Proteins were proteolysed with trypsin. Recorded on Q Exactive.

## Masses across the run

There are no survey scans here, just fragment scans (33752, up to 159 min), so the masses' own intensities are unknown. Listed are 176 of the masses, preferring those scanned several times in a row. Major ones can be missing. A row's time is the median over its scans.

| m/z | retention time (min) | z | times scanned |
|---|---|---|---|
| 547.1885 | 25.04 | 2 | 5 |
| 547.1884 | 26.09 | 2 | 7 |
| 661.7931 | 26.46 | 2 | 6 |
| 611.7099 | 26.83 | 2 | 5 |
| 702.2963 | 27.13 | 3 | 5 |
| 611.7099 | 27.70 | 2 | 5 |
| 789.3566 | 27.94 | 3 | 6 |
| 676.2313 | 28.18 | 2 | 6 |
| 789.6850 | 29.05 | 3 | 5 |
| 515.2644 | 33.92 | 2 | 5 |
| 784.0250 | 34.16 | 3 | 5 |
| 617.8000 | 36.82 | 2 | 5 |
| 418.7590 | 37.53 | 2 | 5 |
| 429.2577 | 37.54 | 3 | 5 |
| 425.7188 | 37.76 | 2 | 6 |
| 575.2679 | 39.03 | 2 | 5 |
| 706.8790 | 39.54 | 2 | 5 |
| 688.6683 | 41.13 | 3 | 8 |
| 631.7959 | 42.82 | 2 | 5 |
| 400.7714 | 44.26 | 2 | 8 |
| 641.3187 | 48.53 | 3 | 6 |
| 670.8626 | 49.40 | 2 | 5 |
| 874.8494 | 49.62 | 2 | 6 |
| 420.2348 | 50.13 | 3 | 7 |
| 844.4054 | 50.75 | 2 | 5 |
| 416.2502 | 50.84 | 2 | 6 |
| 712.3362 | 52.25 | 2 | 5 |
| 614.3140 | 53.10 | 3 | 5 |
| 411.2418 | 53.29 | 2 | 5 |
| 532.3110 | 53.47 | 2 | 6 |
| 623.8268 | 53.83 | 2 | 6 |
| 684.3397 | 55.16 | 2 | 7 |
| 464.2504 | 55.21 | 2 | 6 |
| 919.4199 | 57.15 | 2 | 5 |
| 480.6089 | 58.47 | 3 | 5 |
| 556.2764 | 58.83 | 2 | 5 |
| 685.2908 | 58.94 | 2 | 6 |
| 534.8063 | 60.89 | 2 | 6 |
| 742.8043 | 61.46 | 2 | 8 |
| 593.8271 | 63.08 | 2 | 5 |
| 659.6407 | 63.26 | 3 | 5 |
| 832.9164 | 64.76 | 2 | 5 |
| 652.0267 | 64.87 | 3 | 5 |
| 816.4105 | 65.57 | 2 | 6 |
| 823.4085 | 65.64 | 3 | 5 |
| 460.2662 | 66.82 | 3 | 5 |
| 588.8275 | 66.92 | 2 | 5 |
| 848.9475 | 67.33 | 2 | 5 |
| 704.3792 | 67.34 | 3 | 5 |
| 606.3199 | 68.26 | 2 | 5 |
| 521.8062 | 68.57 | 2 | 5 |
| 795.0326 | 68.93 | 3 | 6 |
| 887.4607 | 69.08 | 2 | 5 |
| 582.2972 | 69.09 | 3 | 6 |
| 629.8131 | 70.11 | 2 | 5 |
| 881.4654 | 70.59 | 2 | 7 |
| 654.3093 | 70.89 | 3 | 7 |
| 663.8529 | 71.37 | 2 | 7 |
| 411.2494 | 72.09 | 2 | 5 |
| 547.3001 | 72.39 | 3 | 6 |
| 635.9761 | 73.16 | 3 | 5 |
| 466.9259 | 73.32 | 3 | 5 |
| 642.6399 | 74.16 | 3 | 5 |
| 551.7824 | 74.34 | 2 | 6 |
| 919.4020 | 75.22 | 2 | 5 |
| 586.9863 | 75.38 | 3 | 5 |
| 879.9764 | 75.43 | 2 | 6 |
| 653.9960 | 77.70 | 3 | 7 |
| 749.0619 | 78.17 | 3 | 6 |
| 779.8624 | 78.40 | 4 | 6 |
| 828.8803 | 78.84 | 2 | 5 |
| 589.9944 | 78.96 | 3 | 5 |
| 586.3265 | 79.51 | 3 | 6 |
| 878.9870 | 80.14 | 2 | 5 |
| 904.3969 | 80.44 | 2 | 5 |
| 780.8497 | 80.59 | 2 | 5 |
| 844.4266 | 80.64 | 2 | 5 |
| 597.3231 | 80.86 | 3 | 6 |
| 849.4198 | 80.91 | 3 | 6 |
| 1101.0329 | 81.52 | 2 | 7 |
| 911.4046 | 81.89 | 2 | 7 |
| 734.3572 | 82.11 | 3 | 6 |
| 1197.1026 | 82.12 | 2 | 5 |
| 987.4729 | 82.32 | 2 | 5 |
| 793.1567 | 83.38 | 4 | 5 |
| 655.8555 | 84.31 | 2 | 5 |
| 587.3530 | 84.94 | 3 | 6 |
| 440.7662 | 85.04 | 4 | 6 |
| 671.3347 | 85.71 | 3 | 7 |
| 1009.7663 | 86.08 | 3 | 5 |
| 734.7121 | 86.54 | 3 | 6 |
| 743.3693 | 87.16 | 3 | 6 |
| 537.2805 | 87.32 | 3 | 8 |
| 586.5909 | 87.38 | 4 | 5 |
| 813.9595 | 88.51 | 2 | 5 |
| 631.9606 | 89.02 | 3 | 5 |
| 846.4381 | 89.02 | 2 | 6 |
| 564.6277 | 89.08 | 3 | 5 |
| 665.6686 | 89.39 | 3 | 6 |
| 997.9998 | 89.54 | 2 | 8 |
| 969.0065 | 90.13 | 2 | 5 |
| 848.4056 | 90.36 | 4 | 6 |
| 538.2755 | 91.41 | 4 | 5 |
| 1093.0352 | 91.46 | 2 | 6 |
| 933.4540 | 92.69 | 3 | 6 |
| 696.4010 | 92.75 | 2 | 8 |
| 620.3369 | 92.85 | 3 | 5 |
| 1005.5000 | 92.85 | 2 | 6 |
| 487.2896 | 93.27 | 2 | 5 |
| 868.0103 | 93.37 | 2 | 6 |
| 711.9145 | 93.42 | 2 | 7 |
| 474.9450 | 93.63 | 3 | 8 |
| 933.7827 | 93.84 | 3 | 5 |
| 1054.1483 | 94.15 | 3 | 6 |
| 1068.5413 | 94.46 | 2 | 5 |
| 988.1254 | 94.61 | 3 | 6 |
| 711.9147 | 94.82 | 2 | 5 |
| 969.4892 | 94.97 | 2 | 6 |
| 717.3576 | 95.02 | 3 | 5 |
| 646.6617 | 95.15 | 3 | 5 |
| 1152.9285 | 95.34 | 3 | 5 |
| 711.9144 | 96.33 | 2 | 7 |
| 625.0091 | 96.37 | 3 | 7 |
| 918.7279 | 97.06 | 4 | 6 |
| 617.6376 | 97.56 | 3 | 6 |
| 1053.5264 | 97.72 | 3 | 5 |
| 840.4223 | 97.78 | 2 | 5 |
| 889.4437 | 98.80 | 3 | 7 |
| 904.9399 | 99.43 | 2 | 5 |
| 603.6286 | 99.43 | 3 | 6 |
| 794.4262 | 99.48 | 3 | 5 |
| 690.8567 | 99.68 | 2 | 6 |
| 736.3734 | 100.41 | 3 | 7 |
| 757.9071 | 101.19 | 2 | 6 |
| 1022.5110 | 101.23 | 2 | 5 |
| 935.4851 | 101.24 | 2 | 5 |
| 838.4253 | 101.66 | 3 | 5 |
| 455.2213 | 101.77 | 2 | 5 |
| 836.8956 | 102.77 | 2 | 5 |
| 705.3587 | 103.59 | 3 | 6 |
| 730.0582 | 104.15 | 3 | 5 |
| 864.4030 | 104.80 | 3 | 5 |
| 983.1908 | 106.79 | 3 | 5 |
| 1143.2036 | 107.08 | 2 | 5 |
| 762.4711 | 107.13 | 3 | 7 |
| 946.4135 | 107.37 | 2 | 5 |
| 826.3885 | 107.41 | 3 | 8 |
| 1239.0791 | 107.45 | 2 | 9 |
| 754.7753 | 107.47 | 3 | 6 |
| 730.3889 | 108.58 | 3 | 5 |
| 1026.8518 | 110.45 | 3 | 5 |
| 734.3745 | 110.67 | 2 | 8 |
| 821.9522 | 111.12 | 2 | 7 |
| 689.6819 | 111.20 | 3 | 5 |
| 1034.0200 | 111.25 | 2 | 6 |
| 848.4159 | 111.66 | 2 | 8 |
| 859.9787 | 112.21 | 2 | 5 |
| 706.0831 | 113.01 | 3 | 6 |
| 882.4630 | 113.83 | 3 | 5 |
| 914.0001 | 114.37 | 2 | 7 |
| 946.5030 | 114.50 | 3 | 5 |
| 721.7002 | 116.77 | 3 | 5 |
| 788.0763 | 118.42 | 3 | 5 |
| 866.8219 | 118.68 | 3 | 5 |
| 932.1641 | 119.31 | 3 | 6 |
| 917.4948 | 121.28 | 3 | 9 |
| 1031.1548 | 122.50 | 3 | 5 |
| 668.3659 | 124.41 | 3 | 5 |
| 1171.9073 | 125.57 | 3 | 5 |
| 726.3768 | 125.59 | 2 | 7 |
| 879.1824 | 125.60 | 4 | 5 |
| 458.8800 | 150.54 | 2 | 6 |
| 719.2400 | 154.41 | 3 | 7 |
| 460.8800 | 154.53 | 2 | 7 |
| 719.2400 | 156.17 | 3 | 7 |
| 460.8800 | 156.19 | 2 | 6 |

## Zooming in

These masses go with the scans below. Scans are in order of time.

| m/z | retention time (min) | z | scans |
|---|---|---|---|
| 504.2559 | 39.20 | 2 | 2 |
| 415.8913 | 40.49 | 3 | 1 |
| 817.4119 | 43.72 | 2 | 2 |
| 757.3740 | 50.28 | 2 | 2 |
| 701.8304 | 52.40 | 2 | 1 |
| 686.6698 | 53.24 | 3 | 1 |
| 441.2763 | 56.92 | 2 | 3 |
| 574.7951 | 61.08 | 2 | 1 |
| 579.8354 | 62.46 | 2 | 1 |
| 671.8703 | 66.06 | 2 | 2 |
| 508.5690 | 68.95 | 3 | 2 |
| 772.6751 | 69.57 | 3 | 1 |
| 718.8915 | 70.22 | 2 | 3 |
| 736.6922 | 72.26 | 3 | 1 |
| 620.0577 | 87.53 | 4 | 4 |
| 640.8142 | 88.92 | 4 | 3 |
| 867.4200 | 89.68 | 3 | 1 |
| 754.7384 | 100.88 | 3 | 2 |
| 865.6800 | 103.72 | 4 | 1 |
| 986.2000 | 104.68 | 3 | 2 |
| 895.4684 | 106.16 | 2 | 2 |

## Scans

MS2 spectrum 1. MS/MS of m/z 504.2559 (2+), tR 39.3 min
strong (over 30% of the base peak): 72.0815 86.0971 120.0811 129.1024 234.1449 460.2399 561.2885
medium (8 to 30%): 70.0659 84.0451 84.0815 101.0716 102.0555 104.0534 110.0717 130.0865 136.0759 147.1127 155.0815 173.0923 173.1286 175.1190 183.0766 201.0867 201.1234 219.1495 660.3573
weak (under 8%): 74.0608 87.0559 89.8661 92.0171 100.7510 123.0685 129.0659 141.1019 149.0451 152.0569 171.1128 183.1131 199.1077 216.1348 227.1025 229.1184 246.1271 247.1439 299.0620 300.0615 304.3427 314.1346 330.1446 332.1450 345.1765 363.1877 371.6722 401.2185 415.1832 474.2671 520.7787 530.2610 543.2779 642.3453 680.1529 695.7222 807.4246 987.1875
Assignments: y1 at 147.1127; y2 at 234.1449; y3 at 363.1877; y4 at 460.2399; y5 at 561.2885; y6 at 660.3573; y7 at 807.4246; b2 at 201.0867; y1-H2O at 129.1024; y1-NH3 at 130.0865; y2-H2O at 216.1348; y3-H2O at 345.1765; y5-H2O at 543.2779; y6-H2O at 642.3453; b2-H2O at 183.0766; b3-H2O at 330.1446; b5-H2O at 530.2610; a1 at 102.0555; a2 at 173.0923; internal-TP-CO at 171.1128; internal-VT-CO at 173.1286; internal-VT-H2O at 183.1131; internal-TP at 199.1077; internal-VT at 201.1234; internal-FV-CO at 219.1495; internal-PE at 227.1025; internal-FV at 247.1439; internal-PES at 314.1346; internal-TPES at 415.1832; Imm-P at 70.0659; Imm-V at 72.0815; Imm-T at 74.0608; Imm-E-H2O at 84.0451; Imm-K-NH3 at 84.0815; Imm-F at 120.0811
Peptide call: EAFVTPESK, 0.99

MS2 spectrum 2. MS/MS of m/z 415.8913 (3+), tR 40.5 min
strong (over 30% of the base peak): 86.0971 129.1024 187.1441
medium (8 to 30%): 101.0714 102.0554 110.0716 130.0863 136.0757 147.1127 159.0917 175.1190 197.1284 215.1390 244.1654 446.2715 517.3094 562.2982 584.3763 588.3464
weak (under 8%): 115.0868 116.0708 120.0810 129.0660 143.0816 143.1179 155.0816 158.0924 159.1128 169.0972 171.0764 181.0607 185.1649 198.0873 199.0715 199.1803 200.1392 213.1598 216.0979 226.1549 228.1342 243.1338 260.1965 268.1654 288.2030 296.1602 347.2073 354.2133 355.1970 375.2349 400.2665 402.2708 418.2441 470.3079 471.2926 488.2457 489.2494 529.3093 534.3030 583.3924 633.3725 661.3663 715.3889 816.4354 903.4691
Assignments: y1 at 147.1127; y2 at 244.1654; y3 at 400.2665; y4 at 529.3093; y5 at 715.3889; y6 at 816.4354; y7 at 903.4691; b2 at 215.1390; y1-H2O at 129.1024; y1-NH3 at 130.0863; y2-H2O at 226.1549; b2-H2O at 197.1284; a2 at 187.1441; internal-QS-H2O at 198.0873; internal-QS at 216.0979; Imm-L/I at 86.0971; Imm-Q at 101.0714; Imm-E at 102.0554; Imm-W at 159.0917
Peptide call: TLQSTWERPK, 0.99

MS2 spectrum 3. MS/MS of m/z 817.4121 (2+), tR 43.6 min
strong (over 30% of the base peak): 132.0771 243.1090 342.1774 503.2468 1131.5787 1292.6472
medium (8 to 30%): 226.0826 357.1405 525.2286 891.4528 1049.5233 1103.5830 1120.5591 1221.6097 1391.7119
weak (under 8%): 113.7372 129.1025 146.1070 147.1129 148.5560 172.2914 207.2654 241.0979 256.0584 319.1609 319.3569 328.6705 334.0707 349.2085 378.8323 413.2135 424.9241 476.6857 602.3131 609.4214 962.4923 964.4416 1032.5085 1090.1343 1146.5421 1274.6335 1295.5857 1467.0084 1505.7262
Assignments: no ion series assigned
Peptide call: not identified

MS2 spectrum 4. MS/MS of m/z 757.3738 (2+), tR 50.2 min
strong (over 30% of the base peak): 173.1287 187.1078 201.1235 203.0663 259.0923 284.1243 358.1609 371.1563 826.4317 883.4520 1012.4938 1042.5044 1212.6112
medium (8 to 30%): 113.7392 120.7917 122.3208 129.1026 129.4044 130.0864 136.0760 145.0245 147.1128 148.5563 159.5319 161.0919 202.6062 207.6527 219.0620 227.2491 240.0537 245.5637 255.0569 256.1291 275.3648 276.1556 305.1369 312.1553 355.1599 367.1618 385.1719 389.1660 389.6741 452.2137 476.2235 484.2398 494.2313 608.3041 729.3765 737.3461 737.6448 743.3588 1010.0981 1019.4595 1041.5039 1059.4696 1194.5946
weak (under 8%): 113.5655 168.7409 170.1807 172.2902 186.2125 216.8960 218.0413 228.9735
Assignments: y1 at 147.1128; y2 at 276.1556; y6 at 729.3765; y7 at 826.4317; y8 at 883.4520; y9 at 1012.4938; y11 at 1212.6112; b2 at 203.0663; b4 at 389.1660; y1-H2O at 129.1026; y1-NH3 at 130.0864; y11-H2O at 1194.5946; b3-H2O at 284.1243; b4-H2O at 371.1563; b5-H2O at 484.2398; internal-SL-CO at 173.1287; internal-SV at 187.1078; internal-SL at 201.1235; internal-PQE at 355.1599; internal-EVE at 358.1609; internal-PPQE at 452.2137
Peptide call: DSVSLEGPPQEVEK, 0.99

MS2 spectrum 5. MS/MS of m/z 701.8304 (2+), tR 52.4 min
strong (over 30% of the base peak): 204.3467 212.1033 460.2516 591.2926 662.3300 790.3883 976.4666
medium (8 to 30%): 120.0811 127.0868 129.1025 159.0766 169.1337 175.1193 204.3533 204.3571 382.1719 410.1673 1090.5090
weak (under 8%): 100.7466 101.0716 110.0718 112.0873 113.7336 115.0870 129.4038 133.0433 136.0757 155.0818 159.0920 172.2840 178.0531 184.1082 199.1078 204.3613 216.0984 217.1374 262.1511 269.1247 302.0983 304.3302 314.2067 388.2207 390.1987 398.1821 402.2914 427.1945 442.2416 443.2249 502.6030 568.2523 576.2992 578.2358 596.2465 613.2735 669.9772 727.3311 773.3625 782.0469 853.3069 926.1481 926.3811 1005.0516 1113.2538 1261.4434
Assignments: y1 at 175.1193; y2 at 262.1511; y4 at 460.2516; y5 at 591.2926; y6 at 662.3300; y7 at 790.3883; y8 at 976.4666; y9 at 1090.5090; b2 at 159.0766; b3 at 216.0984; b5 at 427.1945; b6 at 613.2735; y4-H2O at 442.2416; y4-NH3 at 443.2249; y7-NH3 at 773.3625; b5-NH3 at 410.1673; b6-NH3 at 596.2465; b9-NH3 at 926.3811; internal-GP-CO at 127.0868; internal-GP at 155.0818; internal-PN-CO at 184.1082; internal-PT at 199.1078; internal-PN at 212.1033; internal-GPN at 269.1247; internal-PNW at 398.1821; Imm-Q at 101.0716; Imm-R-NH3 at 112.0873; Imm-W at 159.0920
Peptide call: TGGPNWQAMPTSR, 0.99

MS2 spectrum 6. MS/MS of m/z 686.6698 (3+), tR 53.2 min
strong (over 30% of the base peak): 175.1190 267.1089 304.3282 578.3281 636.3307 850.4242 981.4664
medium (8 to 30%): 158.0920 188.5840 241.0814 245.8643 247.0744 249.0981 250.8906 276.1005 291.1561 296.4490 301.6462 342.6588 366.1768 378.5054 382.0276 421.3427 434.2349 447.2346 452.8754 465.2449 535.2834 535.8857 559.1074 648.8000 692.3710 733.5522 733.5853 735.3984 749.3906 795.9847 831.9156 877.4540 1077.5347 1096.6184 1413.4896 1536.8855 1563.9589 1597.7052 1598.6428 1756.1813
Assignments: y1 at 175.1190; y4 at 434.2349; y5 at 535.2834; y6 at 636.3307; y7 at 735.3984; y8 at 850.4242; y9 at 981.4664; b2 at 267.1089; b3 at 366.1768; b4 at 465.2449; b5 at 578.3281; b7 at 692.3710; b8 at 749.3906; b9 at 877.4540; b11 at 1077.5347; y1-NH3 at 158.0920; b2-H2O at 249.0981; b4-H2O at 447.2346; internal-MD at 247.0744
Peptide call: EHVVLGGGQEAMDVTTTSAR, 0.99

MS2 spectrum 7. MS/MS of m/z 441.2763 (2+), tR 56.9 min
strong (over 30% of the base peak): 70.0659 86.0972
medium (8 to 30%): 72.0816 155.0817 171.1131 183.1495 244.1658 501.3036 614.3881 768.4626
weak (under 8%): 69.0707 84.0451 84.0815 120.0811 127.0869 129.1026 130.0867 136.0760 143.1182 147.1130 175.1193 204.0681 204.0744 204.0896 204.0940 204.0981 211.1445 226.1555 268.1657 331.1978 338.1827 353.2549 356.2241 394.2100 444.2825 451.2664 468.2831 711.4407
Assignments: y1 at 147.1130; y5 at 501.3036; y6 at 614.3881; y7 at 711.4407; y7²⁺ at 356.2241; y8 at 768.4626; b2 at 171.1131; b3 at 268.1657; y1-H2O at 129.1026; y1-NH3 at 130.0867; a2 at 143.1182; internal-GP-CO at 127.0869; internal-GP at 155.0817; internal-PL-CO at 183.1495; internal-PL at 211.1445; Imm-P at 70.0659; Imm-K-NH3 at 84.0815; Imm-L/I at 86.0972
Peptide call: IGPLPISGK, 0.85; or something else, 0.15

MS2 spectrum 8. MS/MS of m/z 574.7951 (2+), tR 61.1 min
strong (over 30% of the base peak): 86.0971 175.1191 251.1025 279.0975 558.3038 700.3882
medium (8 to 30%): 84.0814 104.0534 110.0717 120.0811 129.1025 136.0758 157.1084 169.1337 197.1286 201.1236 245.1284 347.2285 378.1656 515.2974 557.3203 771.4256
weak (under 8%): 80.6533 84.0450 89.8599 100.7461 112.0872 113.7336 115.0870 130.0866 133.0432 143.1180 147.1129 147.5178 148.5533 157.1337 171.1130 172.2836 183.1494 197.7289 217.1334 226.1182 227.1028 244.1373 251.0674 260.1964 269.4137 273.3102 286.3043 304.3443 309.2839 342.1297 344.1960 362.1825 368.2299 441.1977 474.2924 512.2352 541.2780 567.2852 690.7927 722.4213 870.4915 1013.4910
Assignments: y1 at 147.1129; y2 at 260.1964; y4 at 474.2924; y6 at 700.3882; y7 at 771.4256; y8 at 870.4915; b2 at 279.0975; b3 at 378.1656; y1-H2O at 129.1025; y1-NH3 at 130.0866; a2 at 251.1025; internal-VA-CO at 143.1180; internal-VA at 171.1130; internal-PE at 227.1028; internal-PED at 342.1297; internal-PEDV at 441.1977; Imm-E-H2O at 84.0450; Imm-K-NH3 at 84.0814; Imm-L/I at 86.0971; Imm-Y at 136.0758
Peptide call: DYVAPEDVLK, 0.99

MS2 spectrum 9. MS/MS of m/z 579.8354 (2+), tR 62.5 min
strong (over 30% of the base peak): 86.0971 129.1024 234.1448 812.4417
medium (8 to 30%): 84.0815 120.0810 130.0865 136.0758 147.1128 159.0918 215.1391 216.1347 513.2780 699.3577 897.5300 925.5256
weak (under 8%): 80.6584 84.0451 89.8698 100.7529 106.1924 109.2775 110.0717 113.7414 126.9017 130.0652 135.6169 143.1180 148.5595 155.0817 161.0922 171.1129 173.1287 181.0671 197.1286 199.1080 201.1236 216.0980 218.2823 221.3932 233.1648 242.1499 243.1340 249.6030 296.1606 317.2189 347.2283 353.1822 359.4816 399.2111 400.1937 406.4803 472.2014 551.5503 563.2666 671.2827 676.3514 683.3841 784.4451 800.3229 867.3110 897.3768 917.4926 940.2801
Assignments: y1 at 147.1128; y2 at 234.1448; y3 at 347.2283; b3 at 400.1937; b4 at 513.2780; b5 at 699.3577; b6 at 812.4417; b7 at 925.5256; y1-H2O at 129.1024; y1-NH3 at 130.0865; y2-H2O at 216.1347; a6 at 784.4451; a7 at 897.5300; internal-IS-CO at 173.1287; internal-IS at 201.1236; internal-EI-CO at 215.1391; internal-EI at 243.1340; Imm-E-H2O at 84.0451; Imm-K-NH3 at 84.0815; Imm-L/I at 86.0971; Imm-W at 159.0918
Peptide call: RNEIWLISK, 0.99

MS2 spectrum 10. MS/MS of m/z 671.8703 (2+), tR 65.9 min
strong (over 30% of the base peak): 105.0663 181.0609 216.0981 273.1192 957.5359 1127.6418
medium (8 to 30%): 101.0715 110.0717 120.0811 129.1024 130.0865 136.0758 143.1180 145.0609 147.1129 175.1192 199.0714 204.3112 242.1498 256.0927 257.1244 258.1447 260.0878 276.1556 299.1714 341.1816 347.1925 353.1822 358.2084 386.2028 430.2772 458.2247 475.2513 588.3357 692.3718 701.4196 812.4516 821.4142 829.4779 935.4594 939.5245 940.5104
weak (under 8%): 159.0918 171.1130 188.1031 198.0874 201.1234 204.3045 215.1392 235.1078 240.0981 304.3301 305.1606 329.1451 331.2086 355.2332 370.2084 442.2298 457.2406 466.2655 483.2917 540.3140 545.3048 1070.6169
Assignments: y1 at 147.1129; y2 at 276.1556; y3 at 347.1925; y4 at 475.2513; y5 at 588.3357; y6 at 701.4196; y7 at 829.4779; y8 at 957.5359; y9 at 1070.6169; y10 at 1127.6418; b2 at 216.0981; b3 at 273.1192; b4 at 386.2028; y1-H2O at 129.1024; y1-NH3 at 130.0865; y2-H2O at 258.1447; y4-H2O at 457.2406; y4-NH3 at 458.2247; y7-NH3 at 812.4516; y8-H2O at 939.5245; y8-NH3 at 940.5104; b2-H2O at 198.0874; b2-NH3 at 199.0714; b3-NH3 at 256.0927; a2 at 188.1031; a4 at 358.2084; internal-GI-CO at 143.1180; internal-GI at 171.1130; internal-IQ at 242.1498; internal-QQ at 257.1244; internal-QGI at 299.1714; internal-QAE at 329.1451; internal-QLL at 355.2332; internal-IQQ at 370.2084; internal-LQAE at 442.2298; internal-IQQL at 483.2917; Imm-Q at 101.0715
Peptide call: SQGIQQLLQAEK, 0.99

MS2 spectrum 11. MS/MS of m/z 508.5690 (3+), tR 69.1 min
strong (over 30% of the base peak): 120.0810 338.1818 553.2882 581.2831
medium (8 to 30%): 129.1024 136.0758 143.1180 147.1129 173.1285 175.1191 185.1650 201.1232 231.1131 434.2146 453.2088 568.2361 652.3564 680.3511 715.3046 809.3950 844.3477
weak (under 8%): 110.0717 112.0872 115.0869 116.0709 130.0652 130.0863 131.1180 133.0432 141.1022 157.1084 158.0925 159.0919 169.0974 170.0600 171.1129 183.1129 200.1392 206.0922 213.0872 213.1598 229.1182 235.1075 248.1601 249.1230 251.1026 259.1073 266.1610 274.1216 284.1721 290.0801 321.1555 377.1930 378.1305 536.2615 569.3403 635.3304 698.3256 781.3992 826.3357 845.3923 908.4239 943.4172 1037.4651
Assignments: y1 at 175.1191; y2 at 338.1818; y3 at 453.2088; y4 at 568.2361; y5 at 715.3046; y6 at 844.3477; y7 at 943.4172; b3 at 377.1930; b4 at 434.2146; b5 at 581.2831; b6 at 680.3511; b7 at 809.3950; y1-H2O at 157.1084; y1-NH3 at 158.0925; y2-NH3 at 321.1555; y6-H2O at 826.3357; a5 at 553.2882; a6 at 652.3564; a7 at 781.3992; internal-VE-CO at 201.1232; internal-VE at 229.1182; internal-FDD at 378.1305; Imm-R-NH3 at 112.0872; Imm-F at 120.0810; Imm-Y at 136.0758
Peptide call: RGYGFVEFDDYR, 0.99

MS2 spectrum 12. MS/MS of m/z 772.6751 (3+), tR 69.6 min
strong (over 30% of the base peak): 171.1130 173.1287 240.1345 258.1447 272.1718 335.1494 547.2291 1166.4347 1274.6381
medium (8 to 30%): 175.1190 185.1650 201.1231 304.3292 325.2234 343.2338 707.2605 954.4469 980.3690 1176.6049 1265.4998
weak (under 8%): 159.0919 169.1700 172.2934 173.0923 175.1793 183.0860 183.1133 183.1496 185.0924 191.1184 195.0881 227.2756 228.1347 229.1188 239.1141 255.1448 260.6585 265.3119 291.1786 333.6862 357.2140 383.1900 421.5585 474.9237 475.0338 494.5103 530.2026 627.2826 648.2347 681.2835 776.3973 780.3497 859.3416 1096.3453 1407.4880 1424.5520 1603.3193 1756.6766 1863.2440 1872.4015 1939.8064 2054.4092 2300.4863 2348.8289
Assignments: y1 at 175.1190; y2 at 335.1494; y4 at 547.2291; y5 at 707.2605; y7 at 980.3690; y9 at 1166.4347; y10 at 1265.4998; y14²⁺ at 859.3416; b2 at 171.1130; b3 at 258.1447; y4-NH3 at 530.2026; b3-H2O at 240.1345; internal-SI-CO at 173.1287; internal-SI-H2O at 183.1133; internal-SI at 201.1231; internal-VE at 229.1188; internal-GSIV at 357.2140; Imm-W at 159.0919
Peptide call: IGSIVEEGEHVGESWC(cam)PDC(cam)R, 0.99

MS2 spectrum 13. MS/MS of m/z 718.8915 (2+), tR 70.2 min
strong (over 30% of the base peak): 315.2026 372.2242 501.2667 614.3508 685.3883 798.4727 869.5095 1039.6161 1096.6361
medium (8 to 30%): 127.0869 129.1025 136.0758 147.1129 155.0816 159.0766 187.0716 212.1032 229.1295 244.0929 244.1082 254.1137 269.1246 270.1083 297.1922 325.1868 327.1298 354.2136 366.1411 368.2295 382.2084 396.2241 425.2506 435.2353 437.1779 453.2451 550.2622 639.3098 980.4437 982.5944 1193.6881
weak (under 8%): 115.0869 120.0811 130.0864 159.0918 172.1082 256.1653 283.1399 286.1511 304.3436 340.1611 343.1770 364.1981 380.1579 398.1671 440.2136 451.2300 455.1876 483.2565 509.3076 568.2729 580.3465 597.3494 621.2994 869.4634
Assignments: y1 at 147.1129; y3 at 315.2026; y4 at 372.2242; y5 at 501.2667; y6 at 614.3508; y7 at 685.3883; y8 at 798.4727; y9 at 869.5095; y10 at 982.5944; y11 at 1039.6161; y12 at 1096.6361; y13 at 1193.6881; y13²⁺ at 597.3494; b2 at 187.0716; b3 at 244.0929; b5 at 398.1671; b6 at 455.1876; b7 at 568.2729; b8 at 639.3098; y1-H2O at 129.1025; y1-NH3 at 130.0864; y3-H2O at 297.1922; y4-H2O at 354.2136; y5-H2O at 483.2565; b5-H2O at 380.1579; b6-H2O at 437.1779; b7-H2O at 550.2622; b8-H2O at 621.2994; a2 at 159.0766; internal-GP-CO at 127.0869; internal-GP at 155.0816; internal-GPG at 212.1032; internal-AIA at 256.1653; internal-GPGG at 269.1246; internal-AGPG at 283.1399; internal-PGGL at 325.1868; internal-PGGLA at 396.2241; internal-PGGLAI at 509.3076
Peptide call: DAGPGGLAIAIEGPAK, 0.99

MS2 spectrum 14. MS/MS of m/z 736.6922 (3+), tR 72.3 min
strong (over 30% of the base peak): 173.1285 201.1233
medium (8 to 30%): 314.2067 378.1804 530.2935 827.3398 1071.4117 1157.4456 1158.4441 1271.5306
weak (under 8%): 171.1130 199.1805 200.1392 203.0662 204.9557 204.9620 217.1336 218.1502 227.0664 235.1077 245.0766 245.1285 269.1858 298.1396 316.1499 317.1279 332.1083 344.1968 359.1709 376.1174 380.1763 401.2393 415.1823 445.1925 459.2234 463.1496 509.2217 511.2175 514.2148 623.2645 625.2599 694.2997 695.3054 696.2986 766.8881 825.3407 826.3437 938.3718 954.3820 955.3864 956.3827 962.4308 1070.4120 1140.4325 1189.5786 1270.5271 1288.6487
Assignments: y2 at 218.1502; y6 at 530.2935; y12 at 1189.5786; y13 at 1288.6487; y15²⁺ at 766.8881; b2 at 171.1130; b4 at 415.1823; y2-H2O at 200.1392; y2-NH3 at 201.1233; internal-PFV at 344.1968; internal-FNP at 359.1709; internal-PFVD at 459.2234
Peptide call: GIEDFNPFVDQNSSKPGSAAK, 0.90
Further peaks fit a co-eluting peptide: SILSDEMANMC(cam)AK/2 at m/z 735.33, with b3 at 314.2067; y3 at 378.1804; b4 at 401.2393; y4 at 509.2217; y5 at 623.2645; y6 at 694.2997; y7 at 825.3407; y8 at 954.3820

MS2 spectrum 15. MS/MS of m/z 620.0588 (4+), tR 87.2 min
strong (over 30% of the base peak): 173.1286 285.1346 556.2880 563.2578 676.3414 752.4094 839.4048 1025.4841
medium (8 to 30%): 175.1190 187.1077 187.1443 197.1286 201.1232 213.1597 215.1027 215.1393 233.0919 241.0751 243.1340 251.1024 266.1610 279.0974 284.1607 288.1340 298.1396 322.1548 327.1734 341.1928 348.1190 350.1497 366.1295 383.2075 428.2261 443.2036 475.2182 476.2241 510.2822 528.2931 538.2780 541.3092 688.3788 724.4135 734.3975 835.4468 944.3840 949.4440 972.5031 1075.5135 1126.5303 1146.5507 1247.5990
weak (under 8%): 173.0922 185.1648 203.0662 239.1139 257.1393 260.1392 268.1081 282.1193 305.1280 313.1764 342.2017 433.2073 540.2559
Assignments: y3 at 341.1928; y4 at 428.2261; y5 at 541.3092; y6 at 688.3788; y7 at 835.4468; y8 at 972.5031; y9 at 1075.5135; y10 at 1146.5507; y11 at 1247.5990; b2 at 285.1346; b4 at 443.2036; b5 at 556.2880; b6²⁺ at 327.1734; b7 at 752.4094; y2-H2O at 266.1610; b5-H2O at 538.2780; b7-H2O at 734.3975; a2 at 257.1393; a5 at 528.2931; a7 at 724.4135; internal-SGH at 282.1193; internal-YDS-H2O at 348.1190; internal-YDS at 366.1295; internal-PVYD at 475.2182
Peptide call: FHTGLPVYDSITACHFFISGHK, 0.99

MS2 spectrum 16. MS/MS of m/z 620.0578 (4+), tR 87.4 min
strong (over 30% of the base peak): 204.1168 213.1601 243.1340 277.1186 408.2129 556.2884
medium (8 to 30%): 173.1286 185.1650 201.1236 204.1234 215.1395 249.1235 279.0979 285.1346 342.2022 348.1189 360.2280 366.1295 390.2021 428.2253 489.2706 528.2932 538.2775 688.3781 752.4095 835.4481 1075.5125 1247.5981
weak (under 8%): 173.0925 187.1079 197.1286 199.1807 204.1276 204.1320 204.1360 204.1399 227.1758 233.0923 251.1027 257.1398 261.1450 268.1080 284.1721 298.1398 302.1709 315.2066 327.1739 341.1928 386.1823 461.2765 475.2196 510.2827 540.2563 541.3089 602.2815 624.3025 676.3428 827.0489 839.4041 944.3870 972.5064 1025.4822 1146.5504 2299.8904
The same precursor as scan 15 and at about the same time. Recurring here: scan 15's y4, y5, y6, y7, y8, y9, y10 and y11.
Assignments: y2 at 284.1721; y3 at 341.1928; y4 at 428.2253; y5 at 541.3089; y6 at 688.3781; y7 at 835.4481; y8 at 972.5064; y9 at 1075.5125; y10 at 1146.5504; y11 at 1247.5981; y11²⁺ at 624.3025; b2 at 285.1346; b3 at 386.1823; b5 at 556.2884; b6²⁺ at 327.1739; b7 at 752.4095; b5-H2O at 538.2775; a2 at 257.1398; a5 at 528.2932; internal-SIT at 302.1709; internal-YDS-H2O at 348.1189; internal-YDS at 366.1295; internal-PVYD at 475.2196
Peptide call: FHTGLPVYDSITACHFFISGHK, 0.99

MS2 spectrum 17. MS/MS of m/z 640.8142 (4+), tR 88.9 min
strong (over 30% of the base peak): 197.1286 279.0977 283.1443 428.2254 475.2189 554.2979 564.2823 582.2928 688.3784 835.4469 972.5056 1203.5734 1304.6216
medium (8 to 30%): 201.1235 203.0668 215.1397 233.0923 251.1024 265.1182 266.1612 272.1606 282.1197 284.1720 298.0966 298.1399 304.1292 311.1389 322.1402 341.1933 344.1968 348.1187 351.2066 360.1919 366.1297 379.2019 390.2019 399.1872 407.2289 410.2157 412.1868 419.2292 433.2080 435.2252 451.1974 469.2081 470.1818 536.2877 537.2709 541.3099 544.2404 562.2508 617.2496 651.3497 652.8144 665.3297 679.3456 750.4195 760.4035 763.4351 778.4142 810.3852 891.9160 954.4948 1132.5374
Compared with scan 15, the neutral mass is about 83.02 Da heavier. The peaks in common include scan 15's y3, y4, y5, y6, y7 and y8.
Assignments: y2 at 284.1720; y3 at 341.1933; y4 at 428.2254; y5 at 541.3099; y6 at 688.3784; y7 at 835.4469; y8 at 972.5056; y9 at 1132.5374; y10 at 1203.5734; y11 at 1304.6216; y11²⁺ at 652.8144; y14²⁺ at 810.3852; y15²⁺ at 891.9160; y2-H2O at 266.1612; y4-H2O at 410.2157; y8-H2O at 954.4948; internal-TGL at 272.1606; internal-SGH at 282.1197; internal-YDS-H2O at 348.1187; internal-PVY at 360.1919; internal-YDS at 366.1297; internal-TAC(cam)H at 470.1818; internal-PVYD at 475.2189; internal-PVYDS at 562.2508
Peptide call: (+26)-FHTGLPVYDSITAC(cam)HFFISGHK, 0.80; or something else, 0.20

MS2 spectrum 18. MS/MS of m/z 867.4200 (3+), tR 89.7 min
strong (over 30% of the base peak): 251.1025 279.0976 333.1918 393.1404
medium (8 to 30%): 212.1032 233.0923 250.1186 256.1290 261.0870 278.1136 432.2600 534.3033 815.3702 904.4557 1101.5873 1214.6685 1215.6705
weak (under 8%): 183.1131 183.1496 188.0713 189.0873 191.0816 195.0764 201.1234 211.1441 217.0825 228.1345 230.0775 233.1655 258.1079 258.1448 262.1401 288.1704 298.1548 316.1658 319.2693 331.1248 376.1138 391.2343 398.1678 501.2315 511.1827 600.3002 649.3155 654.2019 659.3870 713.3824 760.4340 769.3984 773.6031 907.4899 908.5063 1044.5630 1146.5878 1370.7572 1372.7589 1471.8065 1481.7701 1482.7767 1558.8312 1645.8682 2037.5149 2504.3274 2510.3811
Assignments: y2 at 333.1918; y3 at 432.2600; y5 at 659.3870; y6 at 760.4340; y8 at 1044.5630; y9 at 1101.5873; y10 at 1214.6685; y12 at 1370.7572; y13 at 1471.8065; y14 at 1558.8312; y15 at 1645.8682; b2 at 279.0976; y2-NH3 at 316.1658; b2-H2O at 261.0870; b3-H2O at 376.1138; b5-H2O at 654.2019; a2 at 251.1025; internal-ST at 189.0873; internal-NP at 212.1032; internal-QV at 228.1345; internal-DN at 230.0775; internal-PAS at 256.1290; internal-TGV at 258.1448; internal-YDN at 393.1404; internal-DNPA at 398.1678; internal-PASSTG at 501.2315; y10 M+1 at 1215.6705
Peptide call: DYDYDNPASSTGVIGHFTQVVWK selected as M+1, 0.85; or something else, 0.15

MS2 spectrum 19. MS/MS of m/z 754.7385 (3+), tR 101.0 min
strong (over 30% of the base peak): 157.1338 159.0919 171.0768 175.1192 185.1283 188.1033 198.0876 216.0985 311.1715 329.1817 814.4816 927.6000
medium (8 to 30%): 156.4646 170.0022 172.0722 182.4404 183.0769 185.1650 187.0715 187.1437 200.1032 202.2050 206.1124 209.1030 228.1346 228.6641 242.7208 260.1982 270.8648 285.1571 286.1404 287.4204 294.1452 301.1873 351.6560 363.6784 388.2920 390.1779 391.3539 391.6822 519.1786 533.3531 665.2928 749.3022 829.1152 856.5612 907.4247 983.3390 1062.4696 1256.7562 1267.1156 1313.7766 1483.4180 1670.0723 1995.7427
Assignments: y3 at 388.2920; y8 at 856.5612; y9 at 927.6000; y12 at 1256.7562; y13 at 1313.7766; b2 at 216.0985; b3 at 329.1817; b2-H2O at 198.0876; b3-H2O at 311.1715; a2 at 188.1033; a3 at 301.1873; internal-VQG at 285.1571
Peptide call: NTLVGSDDFGDTLAAVQGLLKK, 0.90

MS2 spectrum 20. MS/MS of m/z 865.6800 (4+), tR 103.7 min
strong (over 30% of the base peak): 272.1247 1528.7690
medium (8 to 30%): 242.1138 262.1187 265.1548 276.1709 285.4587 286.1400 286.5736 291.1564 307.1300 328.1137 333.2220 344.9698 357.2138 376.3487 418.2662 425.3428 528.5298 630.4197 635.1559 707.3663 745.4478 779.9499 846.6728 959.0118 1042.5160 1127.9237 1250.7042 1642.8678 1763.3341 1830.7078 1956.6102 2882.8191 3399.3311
Assignments: y4 at 418.2662; y6 at 630.4197; y7 at 745.4478; y14 at 1528.7690; y17²⁺ at 959.0118; b3 at 272.1247; y13-H2O²⁺ at 707.3663; internal-GDI at 286.1400; internal-PDD at 328.1137
Peptide call: VGDIYPVGHTC(cam)DLDFKIPDDVDIEDLVGTLK selected as M+1, 0.60; or something else, 0.40

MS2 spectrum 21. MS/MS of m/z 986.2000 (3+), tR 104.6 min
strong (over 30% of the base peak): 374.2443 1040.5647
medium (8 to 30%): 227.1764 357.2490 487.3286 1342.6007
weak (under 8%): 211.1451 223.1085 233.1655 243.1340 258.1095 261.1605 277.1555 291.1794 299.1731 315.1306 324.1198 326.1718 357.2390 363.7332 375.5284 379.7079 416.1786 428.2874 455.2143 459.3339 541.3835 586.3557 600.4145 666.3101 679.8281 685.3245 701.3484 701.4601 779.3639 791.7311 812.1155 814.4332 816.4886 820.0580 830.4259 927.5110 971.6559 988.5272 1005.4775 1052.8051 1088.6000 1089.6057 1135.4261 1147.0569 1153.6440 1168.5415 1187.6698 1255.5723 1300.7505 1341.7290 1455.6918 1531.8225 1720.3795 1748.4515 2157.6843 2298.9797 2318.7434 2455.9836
Assignments: y3 at 357.2490; y4 at 428.2874; y6 at 586.3557; y8 at 830.4259; y10 at 1040.5647; y11 at 1153.6440; y13 at 1341.7290; b2 at 227.1764; b3 at 374.2443; b4 at 487.3286; b5 at 600.4145; b6 at 701.4601; b7 at 816.4886; b10 at 1088.6000; b11 at 1187.6698; b12 at 1300.7505; a4 at 459.3339; internal-IP at 211.1451; internal-LF-CO at 233.1655; internal-QE at 258.1095; internal-LF at 261.1605; internal-LGQ at 299.1731; internal-GQE at 315.1306; internal-PLD at 326.1718; internal-GQET at 416.1786; internal-PLDE at 455.2143; b10 M+1 at 1089.6057
Peptide call: LLFLITDSGQVLGQETSIPLDEASAPLK selected as M+1, 0.50; or LLFLITDSGQVLGQ(deam)ETSIPLDEASAPLK, 0.45
The 1 Da shift has two readings: isotope or deamidation.

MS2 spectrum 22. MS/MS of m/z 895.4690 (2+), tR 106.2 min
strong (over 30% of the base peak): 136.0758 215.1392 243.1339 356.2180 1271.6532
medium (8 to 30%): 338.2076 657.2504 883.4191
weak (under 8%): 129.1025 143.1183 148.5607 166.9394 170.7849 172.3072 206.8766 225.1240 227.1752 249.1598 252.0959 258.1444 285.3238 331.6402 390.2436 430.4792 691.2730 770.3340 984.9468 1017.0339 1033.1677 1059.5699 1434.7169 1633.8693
Assignments: y8 at 1059.5699; y10 at 1271.6532; y11 at 1434.7169; b2 at 243.1339; b3 at 356.2180; y1-H2O at 129.1025; y2-H2O at 258.1444; b2-H2O at 225.1240; b3-H2O at 338.2076; a2 at 215.1392; internal-LL at 227.1752; internal-PDWEE at 657.2504; internal-PDWEEL at 770.3340; Imm-Y at 136.0758
Peptide call: ELLYPDWEELLLEK, 0.85; or something else, 0.15

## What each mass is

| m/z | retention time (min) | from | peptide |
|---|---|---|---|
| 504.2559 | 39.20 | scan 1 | EAFVTPESK |
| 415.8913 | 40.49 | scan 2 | TLQSTWERPK |
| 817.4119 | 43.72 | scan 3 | no label |
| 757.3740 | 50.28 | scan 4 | DSVSLEGPPQEVEK |
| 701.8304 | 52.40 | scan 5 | TGGPNWQAMPTSR |
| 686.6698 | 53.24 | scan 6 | EHVVLGGGQEAMDVTTTSAR |
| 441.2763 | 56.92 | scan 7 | IGPLPISGK |
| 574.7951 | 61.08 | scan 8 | DYVAPEDVLK |
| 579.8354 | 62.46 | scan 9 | RNEIWLISK |
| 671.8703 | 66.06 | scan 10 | SQGIQQLLQAEK |
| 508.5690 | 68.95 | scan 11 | RGYGFVEFDDYR |
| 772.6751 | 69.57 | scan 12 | IGSIVEEGEHVGESWC(cam)PDC(cam)R |
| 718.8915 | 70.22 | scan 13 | DAGPGGLAIAIEGPAK |
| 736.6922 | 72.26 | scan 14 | GIEDFNPFVDQNSSKPGSAAK |
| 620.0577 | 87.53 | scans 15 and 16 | FHTGLPVYDSITACHFFISGHK |
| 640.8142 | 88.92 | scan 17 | (+26)-FHTGLPVYDSITAC(cam)HFFISGHK (uncertain) |
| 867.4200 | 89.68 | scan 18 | DYDYDNPASSTGVIGHFTQVVWK selected as M+1 |
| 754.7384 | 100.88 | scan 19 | NTLVGSDDFGDTLAAVQGLLKK |
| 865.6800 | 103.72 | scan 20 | VGDIYPVGHTC(cam)DLDFKIPDDVDIEDLVGTLK selected as M+1 (uncertain) |
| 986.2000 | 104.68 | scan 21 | LLFLITDSGQVLGQETSIPLDEASAPLK selected as M+1 (uncertain) |
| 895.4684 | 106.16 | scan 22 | ELLYPDWEELLLEK |